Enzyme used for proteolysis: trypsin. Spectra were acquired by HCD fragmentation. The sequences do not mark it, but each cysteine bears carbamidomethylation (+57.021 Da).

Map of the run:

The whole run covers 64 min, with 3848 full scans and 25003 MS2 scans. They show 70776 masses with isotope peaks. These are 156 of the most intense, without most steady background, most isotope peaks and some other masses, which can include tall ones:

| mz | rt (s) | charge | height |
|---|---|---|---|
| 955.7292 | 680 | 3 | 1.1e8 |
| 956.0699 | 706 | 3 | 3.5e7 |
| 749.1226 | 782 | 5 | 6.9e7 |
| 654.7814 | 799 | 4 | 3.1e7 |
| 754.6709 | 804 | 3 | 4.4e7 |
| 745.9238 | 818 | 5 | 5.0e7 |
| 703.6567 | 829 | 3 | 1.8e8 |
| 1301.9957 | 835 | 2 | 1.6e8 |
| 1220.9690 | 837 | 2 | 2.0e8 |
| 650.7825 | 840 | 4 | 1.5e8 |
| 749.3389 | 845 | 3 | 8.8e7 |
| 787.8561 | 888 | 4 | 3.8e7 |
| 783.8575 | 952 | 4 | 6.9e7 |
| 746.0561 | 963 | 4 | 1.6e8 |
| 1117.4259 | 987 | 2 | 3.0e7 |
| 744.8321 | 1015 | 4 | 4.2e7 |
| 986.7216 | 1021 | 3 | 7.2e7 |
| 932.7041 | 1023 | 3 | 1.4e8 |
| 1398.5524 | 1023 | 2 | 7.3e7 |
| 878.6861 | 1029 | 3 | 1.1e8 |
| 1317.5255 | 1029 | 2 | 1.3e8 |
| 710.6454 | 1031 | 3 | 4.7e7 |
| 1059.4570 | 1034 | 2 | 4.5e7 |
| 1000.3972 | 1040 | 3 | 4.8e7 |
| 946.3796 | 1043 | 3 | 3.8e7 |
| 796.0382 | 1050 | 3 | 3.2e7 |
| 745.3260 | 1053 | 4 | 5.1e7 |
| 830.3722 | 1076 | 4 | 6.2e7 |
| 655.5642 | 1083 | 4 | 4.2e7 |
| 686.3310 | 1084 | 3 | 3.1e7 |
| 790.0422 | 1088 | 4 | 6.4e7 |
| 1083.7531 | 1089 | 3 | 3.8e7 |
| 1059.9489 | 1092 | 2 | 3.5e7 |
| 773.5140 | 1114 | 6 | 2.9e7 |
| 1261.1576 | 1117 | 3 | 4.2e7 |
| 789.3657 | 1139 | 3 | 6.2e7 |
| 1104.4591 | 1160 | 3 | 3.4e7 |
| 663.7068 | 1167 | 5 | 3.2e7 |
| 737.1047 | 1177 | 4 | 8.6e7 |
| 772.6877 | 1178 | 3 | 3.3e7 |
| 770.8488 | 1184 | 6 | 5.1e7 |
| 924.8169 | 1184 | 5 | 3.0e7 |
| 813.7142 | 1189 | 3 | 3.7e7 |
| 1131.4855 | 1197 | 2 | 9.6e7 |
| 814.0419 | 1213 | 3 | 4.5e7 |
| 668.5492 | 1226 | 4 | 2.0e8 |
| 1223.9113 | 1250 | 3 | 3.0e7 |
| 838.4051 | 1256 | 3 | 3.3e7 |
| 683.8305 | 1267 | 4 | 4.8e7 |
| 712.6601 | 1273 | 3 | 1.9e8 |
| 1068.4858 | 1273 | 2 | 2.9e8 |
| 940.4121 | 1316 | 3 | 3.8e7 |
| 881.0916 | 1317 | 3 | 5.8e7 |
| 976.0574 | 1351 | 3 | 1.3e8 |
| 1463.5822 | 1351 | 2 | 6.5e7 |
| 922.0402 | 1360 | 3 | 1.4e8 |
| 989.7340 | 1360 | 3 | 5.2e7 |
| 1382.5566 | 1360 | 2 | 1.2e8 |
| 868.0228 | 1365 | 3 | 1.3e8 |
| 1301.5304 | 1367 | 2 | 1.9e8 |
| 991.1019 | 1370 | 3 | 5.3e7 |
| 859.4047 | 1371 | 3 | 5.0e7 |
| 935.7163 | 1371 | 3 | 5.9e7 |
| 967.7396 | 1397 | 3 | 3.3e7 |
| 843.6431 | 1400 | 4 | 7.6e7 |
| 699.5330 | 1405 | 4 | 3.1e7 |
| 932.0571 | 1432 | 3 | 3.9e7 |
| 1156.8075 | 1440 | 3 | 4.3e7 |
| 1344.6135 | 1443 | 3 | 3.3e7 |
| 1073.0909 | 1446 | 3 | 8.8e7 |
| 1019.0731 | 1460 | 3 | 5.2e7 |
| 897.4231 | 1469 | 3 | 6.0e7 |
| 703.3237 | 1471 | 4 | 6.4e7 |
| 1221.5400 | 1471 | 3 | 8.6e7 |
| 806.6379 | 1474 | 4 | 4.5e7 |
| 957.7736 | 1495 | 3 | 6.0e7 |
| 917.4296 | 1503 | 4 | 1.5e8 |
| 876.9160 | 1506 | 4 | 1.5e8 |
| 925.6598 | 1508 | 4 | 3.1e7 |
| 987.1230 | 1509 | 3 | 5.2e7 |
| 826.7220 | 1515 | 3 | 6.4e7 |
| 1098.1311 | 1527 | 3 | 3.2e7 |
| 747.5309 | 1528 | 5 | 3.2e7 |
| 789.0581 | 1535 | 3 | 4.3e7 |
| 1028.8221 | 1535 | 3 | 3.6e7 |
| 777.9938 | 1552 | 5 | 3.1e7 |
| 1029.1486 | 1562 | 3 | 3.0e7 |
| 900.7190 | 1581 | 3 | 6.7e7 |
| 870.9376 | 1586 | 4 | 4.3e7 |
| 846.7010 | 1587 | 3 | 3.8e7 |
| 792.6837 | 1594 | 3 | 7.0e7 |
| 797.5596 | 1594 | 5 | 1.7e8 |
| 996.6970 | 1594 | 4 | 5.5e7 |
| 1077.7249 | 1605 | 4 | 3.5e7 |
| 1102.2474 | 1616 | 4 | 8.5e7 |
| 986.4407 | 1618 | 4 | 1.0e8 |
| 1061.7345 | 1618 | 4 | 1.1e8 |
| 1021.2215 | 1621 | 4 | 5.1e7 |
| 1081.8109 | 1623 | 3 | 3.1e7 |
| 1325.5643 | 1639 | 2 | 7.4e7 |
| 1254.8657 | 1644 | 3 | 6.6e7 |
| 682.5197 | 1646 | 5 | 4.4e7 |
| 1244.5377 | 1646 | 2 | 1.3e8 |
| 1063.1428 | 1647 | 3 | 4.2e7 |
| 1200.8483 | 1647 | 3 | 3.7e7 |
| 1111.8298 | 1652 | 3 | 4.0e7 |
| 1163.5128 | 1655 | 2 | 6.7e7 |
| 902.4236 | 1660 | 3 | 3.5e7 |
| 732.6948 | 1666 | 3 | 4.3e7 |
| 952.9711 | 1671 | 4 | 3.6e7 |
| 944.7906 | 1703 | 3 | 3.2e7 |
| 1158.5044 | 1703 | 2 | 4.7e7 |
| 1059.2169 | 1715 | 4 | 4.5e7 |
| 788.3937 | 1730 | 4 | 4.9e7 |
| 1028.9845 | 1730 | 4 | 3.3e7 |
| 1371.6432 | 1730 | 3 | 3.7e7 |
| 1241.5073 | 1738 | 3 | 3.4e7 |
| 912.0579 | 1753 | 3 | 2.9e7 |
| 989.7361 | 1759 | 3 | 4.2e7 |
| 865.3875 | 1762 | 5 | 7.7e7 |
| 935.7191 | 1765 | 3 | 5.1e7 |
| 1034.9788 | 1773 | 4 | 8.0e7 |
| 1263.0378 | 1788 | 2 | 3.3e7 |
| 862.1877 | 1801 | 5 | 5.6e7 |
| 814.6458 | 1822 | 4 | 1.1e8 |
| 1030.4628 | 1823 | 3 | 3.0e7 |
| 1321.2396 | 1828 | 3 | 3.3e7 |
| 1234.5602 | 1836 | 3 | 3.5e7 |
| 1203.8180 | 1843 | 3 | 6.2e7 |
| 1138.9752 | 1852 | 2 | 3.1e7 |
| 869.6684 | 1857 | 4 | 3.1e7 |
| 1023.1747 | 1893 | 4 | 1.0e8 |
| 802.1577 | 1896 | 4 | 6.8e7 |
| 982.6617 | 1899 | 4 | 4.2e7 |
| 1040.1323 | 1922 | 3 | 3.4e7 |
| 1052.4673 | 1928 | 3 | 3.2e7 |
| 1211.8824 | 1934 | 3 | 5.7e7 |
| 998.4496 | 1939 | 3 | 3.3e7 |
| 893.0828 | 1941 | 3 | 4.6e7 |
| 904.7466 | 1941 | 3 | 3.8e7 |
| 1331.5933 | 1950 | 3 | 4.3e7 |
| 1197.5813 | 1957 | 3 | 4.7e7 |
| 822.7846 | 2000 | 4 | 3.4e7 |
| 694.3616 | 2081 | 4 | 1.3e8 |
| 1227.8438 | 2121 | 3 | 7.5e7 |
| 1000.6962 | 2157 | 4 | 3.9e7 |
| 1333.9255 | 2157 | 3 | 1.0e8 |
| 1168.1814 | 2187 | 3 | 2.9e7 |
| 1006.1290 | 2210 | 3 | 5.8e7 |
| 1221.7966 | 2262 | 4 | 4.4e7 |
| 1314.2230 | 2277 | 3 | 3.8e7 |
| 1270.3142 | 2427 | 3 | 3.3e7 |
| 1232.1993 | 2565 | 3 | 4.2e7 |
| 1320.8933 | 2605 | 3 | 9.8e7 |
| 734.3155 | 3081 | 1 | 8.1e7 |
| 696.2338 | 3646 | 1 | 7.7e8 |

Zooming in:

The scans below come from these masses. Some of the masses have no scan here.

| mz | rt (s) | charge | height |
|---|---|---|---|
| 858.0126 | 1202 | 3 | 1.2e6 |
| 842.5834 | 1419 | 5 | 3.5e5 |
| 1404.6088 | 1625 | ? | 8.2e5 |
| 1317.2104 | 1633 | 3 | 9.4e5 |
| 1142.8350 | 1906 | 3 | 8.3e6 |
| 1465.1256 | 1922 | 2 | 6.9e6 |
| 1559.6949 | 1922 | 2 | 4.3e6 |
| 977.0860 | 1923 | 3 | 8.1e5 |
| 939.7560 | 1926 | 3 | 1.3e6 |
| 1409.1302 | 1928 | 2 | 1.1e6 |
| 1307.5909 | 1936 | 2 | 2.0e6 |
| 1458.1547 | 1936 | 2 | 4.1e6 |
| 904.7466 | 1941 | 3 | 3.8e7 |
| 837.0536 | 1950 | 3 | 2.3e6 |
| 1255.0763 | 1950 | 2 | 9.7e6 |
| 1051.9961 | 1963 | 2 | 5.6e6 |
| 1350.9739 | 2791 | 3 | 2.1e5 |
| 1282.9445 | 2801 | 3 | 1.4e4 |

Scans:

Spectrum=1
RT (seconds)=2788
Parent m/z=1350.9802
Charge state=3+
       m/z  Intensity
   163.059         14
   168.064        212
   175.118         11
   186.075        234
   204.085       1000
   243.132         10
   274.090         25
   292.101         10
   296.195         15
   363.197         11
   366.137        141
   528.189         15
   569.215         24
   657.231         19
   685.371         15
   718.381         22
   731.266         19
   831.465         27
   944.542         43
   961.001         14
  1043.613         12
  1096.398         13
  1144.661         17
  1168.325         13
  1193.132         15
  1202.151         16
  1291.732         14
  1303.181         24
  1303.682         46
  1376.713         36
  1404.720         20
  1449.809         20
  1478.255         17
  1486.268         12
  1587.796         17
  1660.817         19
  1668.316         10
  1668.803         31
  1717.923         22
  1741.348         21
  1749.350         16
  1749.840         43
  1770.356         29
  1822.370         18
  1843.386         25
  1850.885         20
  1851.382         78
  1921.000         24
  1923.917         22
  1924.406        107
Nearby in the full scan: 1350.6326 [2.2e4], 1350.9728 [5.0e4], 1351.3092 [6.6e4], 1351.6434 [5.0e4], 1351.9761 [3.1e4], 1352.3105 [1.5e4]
Hits:
* LSLLEEPGNGTFTVILNQLTSR plus an N-glycan near 1648 Da; its composition is open, taking the precursor as the M+1 isotope peak, very likely
Fragment annotation:
y1: 175.118
y3: 363.197
y6: 718.381
y7: 831.465
y8: 944.542
y9: 1043.613
y10: 1144.661
y11: 1291.732
y13: 1449.809
y16: 1717.923
b6: 685.371
b3-H2O: 296.195
HexNAc-2H2O: 168.064
HexNAc-H2O: 186.075
HexNAc: 204.085
HexHexNAc: 366.137
Hex2HexNAc: 528.189
Y1(2+): 1303.181
Y2(2+): 1404.720
int(LE): 243.132
Y1(2+)+i: 1303.682

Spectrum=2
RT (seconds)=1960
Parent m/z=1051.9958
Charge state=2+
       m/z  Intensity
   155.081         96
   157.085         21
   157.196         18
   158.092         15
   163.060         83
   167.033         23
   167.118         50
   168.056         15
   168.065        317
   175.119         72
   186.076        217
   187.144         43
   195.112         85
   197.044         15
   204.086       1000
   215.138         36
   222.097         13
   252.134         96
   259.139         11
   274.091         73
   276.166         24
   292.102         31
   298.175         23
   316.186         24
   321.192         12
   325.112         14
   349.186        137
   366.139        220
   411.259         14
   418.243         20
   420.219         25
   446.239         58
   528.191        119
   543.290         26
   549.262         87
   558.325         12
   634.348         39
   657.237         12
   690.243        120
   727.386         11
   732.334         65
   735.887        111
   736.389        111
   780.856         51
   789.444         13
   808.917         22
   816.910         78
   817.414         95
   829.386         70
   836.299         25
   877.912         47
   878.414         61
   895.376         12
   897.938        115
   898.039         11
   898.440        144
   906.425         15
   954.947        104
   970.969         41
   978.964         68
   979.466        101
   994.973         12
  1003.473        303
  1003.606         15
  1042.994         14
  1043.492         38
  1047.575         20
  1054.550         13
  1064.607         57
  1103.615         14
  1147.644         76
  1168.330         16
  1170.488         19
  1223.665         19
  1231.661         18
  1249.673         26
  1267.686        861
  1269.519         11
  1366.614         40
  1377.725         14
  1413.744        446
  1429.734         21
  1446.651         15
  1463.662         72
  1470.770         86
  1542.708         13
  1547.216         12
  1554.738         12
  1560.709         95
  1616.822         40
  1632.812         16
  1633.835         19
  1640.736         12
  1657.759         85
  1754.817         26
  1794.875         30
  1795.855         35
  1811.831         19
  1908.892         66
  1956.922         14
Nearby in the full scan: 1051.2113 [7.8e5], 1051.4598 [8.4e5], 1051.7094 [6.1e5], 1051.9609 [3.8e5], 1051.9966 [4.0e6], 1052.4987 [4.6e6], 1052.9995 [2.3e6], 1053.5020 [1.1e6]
Hits:
* TLTLFNVTR, glycosylated (about 1038 Da of glycan, composition uncertain), very likely
Fragment annotation:
y1: 175.119
y2: 276.166
b2: 215.138
b3: 316.186
b7: 789.444
y1-NH3: 158.092
y2-NH3: 259.139
b3-H2O: 298.175
b4-H2O: 411.259
b5-H2O: 558.325
a2: 187.144
HexNAc-2H2O: 168.065
HexNAc-H2O: 186.076
HexNAc: 204.086
HexHexNAc: 366.139
Hex2HexNAc: 528.191
Y1(2+): 634.348
Y2(2+): 735.887
Y2+Fuc(2+): 808.917
Y3(2+): 816.910
Y4(2+): 897.938
Y5(2+): 978.964
Y0: 1064.607
Y1: 1267.686
Y1+Fuc: 1413.744
Y2: 1470.770
Y2+Fuc: 1616.822
Y3: 1632.812
Y4: 1794.875
Y5: 1956.922
Y2(2+)+i: 736.389
Y3(2+)+i: 817.414
Y4(2+)+i: 898.440
Y5(2+)+i: 979.466

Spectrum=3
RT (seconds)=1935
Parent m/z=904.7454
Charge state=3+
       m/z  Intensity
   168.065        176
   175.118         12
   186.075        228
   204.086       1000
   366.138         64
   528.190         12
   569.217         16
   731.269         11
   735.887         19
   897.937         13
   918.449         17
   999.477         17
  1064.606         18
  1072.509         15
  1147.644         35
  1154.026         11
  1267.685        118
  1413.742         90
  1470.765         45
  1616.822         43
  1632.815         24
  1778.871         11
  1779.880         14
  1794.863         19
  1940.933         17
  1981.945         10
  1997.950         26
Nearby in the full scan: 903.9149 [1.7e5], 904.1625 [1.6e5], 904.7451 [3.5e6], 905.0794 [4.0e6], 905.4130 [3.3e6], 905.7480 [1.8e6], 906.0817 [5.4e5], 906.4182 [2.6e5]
Hits: not identified

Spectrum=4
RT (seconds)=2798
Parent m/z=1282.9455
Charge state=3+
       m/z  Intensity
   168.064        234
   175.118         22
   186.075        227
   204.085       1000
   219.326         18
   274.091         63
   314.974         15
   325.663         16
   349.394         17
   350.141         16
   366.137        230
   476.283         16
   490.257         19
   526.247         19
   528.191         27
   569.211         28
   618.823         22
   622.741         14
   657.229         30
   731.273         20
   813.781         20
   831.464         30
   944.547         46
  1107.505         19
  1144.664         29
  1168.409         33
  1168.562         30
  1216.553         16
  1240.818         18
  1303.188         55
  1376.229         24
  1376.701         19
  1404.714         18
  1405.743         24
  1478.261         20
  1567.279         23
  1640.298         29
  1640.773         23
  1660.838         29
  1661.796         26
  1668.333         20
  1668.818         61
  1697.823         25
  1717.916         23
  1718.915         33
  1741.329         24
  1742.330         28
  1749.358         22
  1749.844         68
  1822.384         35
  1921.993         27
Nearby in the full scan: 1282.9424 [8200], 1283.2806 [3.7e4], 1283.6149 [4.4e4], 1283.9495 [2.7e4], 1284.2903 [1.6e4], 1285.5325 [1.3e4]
Hits:
* LSLLEEPGN[Glycan:HexNAc4Hex3Fuc1]GTFTVILNQLTSR, very likely
Fragment annotation:
y1: 175.118
y4: 476.283
y7: 831.464
y8: 944.547
y10: 1144.664
y16: 1717.916
HexNAc-2H2O: 168.064
HexNAc-H2O: 186.075
HexNAc: 204.085
HexHexNAc: 366.137
Hex2HexNAc: 528.191
Y1(2+): 1303.188
Y2(2+): 1404.714
y16+i: 1718.915

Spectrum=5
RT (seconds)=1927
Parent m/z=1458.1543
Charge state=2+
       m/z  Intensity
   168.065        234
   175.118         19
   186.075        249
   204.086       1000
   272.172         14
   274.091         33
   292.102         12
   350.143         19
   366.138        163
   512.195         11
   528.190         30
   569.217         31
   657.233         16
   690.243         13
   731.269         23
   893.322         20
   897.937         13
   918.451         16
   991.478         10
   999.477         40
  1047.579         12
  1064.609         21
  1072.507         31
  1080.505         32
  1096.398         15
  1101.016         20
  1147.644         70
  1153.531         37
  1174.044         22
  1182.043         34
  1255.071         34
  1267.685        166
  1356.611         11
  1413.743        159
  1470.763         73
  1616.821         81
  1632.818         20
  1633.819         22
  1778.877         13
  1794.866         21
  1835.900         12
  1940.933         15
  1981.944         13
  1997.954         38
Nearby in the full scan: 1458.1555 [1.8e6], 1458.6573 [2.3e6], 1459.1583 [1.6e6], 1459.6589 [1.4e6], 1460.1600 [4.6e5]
Hits: none found

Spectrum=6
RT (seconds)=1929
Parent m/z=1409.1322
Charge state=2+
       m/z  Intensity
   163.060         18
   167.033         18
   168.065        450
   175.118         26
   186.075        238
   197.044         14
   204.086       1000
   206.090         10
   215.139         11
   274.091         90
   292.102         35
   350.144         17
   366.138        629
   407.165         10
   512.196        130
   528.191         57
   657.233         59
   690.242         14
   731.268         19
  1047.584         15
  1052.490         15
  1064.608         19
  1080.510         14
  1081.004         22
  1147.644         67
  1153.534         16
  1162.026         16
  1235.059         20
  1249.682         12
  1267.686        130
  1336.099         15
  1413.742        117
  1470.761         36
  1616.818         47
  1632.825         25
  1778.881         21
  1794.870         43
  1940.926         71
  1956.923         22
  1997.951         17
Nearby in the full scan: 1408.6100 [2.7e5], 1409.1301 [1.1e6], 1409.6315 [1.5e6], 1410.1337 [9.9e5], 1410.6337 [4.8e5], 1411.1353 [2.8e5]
Hits:
* TLTLFNVTR carrying about 1753 Da of N-glycan of unsettled composition, very likely
Fragment annotation:
y1: 175.118
b2: 215.139
HexNAc-2H2O: 168.065
HexNAc-H2O: 186.075
HexNAc: 204.086
HexHexNAc: 366.138
HexHexNAcFuc: 512.196
Hex2HexNAc: 528.191
Y0: 1064.608
Y1: 1267.686
Y1+Fuc: 1413.742
Y2: 1470.761
Y2+Fuc: 1616.818
Y3: 1632.825
Y4: 1794.870
Y5: 1956.923

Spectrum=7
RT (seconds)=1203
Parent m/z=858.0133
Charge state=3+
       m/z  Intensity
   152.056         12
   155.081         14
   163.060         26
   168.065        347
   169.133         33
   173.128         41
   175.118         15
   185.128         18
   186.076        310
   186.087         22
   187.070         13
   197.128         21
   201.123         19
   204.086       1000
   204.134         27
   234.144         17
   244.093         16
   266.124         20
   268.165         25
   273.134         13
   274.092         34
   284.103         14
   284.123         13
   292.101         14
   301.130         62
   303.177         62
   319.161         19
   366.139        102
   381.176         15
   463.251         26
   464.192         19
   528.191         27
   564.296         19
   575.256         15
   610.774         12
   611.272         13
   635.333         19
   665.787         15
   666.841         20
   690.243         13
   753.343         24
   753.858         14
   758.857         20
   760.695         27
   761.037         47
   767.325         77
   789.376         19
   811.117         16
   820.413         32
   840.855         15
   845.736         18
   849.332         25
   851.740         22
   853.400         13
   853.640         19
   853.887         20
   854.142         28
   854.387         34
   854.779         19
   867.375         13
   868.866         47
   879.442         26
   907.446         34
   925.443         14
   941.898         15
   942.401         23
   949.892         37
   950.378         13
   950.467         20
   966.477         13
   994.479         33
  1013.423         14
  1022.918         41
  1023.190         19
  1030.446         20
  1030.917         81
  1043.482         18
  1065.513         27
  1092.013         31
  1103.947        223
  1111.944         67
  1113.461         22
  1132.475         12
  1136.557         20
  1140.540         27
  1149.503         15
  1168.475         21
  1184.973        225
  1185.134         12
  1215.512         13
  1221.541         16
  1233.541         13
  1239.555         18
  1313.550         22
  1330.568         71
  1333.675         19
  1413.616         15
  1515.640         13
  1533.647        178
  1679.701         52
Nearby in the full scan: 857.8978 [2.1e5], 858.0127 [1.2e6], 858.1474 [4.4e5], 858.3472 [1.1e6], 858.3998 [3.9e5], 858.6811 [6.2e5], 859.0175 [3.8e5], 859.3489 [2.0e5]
Hits:
* YHYNGTFEDGK, glycosylated (about 1241 Da of glycan, composition uncertain), very likely
Fragment annotation:
y2: 204.134
y3: 319.161
y7: 753.343
y8: 867.375
y9: 1030.446
b2: 301.130
b3: 464.192
y9-NH3: 1013.423
y10-H2O: 1149.503
y10-H2O(2+): 575.256
a2: 273.134
HexNAc-2H2O: 168.065
HexNAc-H2O: 186.076
HexNAc: 204.086
HexHexNAc: 366.139
Hex2HexNAc: 528.191
Y0(2+): 665.787
Y1(2+): 767.325
Y2(2+): 868.866
Y2+Fuc(2+): 941.898
Y3(2+): 949.892
Y4(2+): 1030.917
Y5(2+): 1111.944
Y0: 1330.568
Y1: 1533.647
Y1+Fuc: 1679.701
Y2+Fuc(2+)+i: 942.401

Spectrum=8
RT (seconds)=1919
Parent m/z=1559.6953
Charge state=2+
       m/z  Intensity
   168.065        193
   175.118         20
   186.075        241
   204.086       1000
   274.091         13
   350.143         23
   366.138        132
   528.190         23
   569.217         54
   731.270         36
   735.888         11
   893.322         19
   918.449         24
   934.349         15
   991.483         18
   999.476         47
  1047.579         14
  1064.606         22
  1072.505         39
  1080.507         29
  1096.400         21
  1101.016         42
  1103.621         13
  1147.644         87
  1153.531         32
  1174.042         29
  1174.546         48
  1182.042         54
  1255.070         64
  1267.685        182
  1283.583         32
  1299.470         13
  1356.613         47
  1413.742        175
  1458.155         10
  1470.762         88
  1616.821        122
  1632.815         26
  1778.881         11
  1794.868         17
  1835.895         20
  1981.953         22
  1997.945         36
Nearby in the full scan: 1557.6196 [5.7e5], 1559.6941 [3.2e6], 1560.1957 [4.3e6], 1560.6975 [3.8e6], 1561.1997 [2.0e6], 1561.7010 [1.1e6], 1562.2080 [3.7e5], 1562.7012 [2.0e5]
Hits: unassigned

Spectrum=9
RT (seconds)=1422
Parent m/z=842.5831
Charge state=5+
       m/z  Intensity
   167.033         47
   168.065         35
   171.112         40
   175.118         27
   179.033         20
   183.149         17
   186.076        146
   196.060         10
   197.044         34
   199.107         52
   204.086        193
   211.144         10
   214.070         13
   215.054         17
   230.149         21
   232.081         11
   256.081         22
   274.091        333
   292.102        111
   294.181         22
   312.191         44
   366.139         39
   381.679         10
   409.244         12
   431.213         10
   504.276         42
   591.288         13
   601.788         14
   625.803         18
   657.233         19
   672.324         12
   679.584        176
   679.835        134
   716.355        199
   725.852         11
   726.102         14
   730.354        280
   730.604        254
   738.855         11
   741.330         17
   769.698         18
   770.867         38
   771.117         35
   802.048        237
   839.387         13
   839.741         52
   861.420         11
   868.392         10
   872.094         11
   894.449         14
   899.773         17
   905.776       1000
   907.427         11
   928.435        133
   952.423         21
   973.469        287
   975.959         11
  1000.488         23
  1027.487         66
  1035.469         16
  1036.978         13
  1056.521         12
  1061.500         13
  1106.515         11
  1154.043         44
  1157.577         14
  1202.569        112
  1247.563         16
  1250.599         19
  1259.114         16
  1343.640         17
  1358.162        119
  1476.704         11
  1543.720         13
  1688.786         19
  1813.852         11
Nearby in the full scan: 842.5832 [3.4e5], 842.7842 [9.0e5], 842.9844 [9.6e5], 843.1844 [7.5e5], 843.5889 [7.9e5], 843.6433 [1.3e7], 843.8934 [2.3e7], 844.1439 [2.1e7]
Hits:
* SNPHAAYPNPGPSTSQPQSSMGYSATSQQPPQYSHQTHR, toss-up
Fragment annotation:
y1: 175.118
y7: 928.435
y10: 1250.599
y10(2+): 625.803
y18(2+): 1036.978
y23(3+): 868.392
b7: 741.330
b9: 952.423
y14-NH3(2+): 839.387

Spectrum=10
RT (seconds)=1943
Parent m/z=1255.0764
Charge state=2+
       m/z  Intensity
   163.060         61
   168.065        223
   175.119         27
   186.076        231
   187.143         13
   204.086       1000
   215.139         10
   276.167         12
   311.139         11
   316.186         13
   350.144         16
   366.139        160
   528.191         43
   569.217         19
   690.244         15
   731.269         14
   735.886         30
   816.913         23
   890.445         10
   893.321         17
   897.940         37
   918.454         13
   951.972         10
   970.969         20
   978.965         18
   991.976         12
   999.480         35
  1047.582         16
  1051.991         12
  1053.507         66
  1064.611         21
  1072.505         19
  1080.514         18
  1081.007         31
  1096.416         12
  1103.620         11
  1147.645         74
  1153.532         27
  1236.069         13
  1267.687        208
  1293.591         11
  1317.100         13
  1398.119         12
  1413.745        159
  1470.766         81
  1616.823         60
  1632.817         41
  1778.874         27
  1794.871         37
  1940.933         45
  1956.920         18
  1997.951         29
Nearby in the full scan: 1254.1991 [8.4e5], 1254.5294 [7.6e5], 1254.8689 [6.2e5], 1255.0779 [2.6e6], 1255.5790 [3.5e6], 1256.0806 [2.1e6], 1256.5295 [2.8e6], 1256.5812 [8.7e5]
Hits:
* TLTLFN[Glycan:HexNAc4Hex3Fuc1]VTR, very likely
Fragment annotation:
y1: 175.119
y2: 276.167
b2: 215.139
b3: 316.186
a2: 187.143
HexNAc-2H2O: 168.065
HexNAc-H2O: 186.076
HexNAc: 204.086
HexHexNAc: 366.139
Hex2HexNAc: 528.191
Y2(2+): 735.886
Y3(2+): 816.913
Y4(2+): 897.940
Y5(2+): 978.965
Y0: 1064.611
Y1: 1267.687
Y1+Fuc: 1413.745
Y2: 1470.766
Y2+Fuc: 1616.823
Y3: 1632.817
Y4: 1794.871
Y5: 1956.920

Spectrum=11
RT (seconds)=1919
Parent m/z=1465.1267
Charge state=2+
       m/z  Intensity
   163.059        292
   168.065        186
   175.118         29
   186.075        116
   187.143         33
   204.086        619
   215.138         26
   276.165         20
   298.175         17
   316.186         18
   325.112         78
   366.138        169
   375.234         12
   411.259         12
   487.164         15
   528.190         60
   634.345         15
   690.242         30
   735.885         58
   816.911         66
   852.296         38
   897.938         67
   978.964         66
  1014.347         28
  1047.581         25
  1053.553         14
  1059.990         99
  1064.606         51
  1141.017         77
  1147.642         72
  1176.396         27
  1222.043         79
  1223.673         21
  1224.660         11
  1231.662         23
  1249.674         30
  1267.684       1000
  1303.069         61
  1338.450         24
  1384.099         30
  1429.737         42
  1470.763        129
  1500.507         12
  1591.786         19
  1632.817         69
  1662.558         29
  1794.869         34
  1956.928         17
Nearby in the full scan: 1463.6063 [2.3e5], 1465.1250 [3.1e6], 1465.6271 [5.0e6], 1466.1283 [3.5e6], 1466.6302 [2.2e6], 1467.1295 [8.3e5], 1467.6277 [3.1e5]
Hits:
* TLTLFN[Glycan:HexNAc2Hex9]VTR, very likely
Fragment annotation:
y1: 175.118
y2: 276.165
y3: 375.234
b2: 215.138
b3: 316.186
b3-H2O: 298.175
b4-H2O: 411.259
a2: 187.143
HexNAc-2H2O: 168.065
HexNAc-H2O: 186.075
HexNAc: 204.086
HexHexNAc: 366.138
Hex2HexNAc: 528.190
Y1(2+): 634.345
Y2(2+): 735.885
Y3(2+): 816.911
Y4(2+): 897.938
Y5(2+): 978.964
Y0: 1064.606
Y1: 1267.684
Y2: 1470.763
Y3: 1632.817
Y4: 1794.869
Y5: 1956.928

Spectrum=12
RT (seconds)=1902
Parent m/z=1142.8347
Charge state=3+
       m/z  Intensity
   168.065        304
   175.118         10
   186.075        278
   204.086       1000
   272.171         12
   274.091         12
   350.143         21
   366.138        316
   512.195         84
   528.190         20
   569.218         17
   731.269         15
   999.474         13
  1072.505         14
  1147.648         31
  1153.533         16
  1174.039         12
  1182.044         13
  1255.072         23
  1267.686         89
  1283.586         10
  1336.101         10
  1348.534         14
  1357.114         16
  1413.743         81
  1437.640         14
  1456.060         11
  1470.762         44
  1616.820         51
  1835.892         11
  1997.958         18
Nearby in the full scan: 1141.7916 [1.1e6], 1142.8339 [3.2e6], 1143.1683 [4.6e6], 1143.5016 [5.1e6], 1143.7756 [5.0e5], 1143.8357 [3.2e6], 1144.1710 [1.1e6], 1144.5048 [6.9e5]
Hits: unidentified

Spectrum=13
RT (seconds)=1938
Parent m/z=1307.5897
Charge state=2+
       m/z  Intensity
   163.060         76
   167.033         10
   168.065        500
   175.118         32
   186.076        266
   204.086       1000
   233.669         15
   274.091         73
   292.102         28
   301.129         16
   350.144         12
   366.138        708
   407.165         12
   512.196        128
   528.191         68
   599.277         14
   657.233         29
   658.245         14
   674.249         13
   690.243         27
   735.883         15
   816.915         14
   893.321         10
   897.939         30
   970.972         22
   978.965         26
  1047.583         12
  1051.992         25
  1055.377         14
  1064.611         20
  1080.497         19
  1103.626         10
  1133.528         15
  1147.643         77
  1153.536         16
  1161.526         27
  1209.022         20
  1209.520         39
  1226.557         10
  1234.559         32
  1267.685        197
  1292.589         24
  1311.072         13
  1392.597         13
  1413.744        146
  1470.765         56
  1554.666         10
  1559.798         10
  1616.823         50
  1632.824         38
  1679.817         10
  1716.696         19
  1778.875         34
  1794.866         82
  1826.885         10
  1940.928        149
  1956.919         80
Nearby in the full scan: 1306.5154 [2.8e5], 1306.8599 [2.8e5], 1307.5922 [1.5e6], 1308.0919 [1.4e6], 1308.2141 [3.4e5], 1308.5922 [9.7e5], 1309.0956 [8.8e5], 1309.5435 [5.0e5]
Hits: unassigned

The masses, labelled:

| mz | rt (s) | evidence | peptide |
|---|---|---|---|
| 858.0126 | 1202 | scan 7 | YHYNGTFEDGK, glycosylated (about 1241 Da of glycan, composition uncertain) |
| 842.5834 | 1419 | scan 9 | SNPHAAYPNPGPSTSQPQSSMGYSATSQQPPQYSHQTHR (uncertain) |
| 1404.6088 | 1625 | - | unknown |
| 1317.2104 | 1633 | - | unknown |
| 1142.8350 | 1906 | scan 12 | unknown |
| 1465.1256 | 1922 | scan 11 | TLTLFN[Glycan:HexNAc2Hex9]VTR |
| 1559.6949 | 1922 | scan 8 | unknown |
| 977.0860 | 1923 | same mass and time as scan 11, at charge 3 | TLTLFN[Glycan:HexNAc2Hex9]VTR |
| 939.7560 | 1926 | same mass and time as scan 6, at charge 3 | TLTLFNVTR plus an N-glycan near 1753 Da; its composition is open |
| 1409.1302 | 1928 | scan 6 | TLTLFNVTR with an N-glycan of about 1753 Da, composition not settled |
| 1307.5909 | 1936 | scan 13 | unknown |
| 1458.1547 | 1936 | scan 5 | unknown |
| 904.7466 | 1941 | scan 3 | unknown |
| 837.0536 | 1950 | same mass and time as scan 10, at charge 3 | TLTLFN[Glycan:HexNAc4Hex3Fuc1]VTR |
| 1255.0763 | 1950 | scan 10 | TLTLFN[Glycan:HexNAc4Hex3Fuc1]VTR |
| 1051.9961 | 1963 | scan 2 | TLTLFNVTR plus an N-glycan near 1038 Da; its composition is open |
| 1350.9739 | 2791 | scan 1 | LSLLEEPGNGTFTVILNQLTSR plus an N-glycan near 1648 Da; its composition is open, taking the precursor as the M+1 isotope peak |
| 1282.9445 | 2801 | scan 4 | LSLLEEPGN[Glycan:HexNAc4Hex3Fuc1]GTFTVILNQLTSR |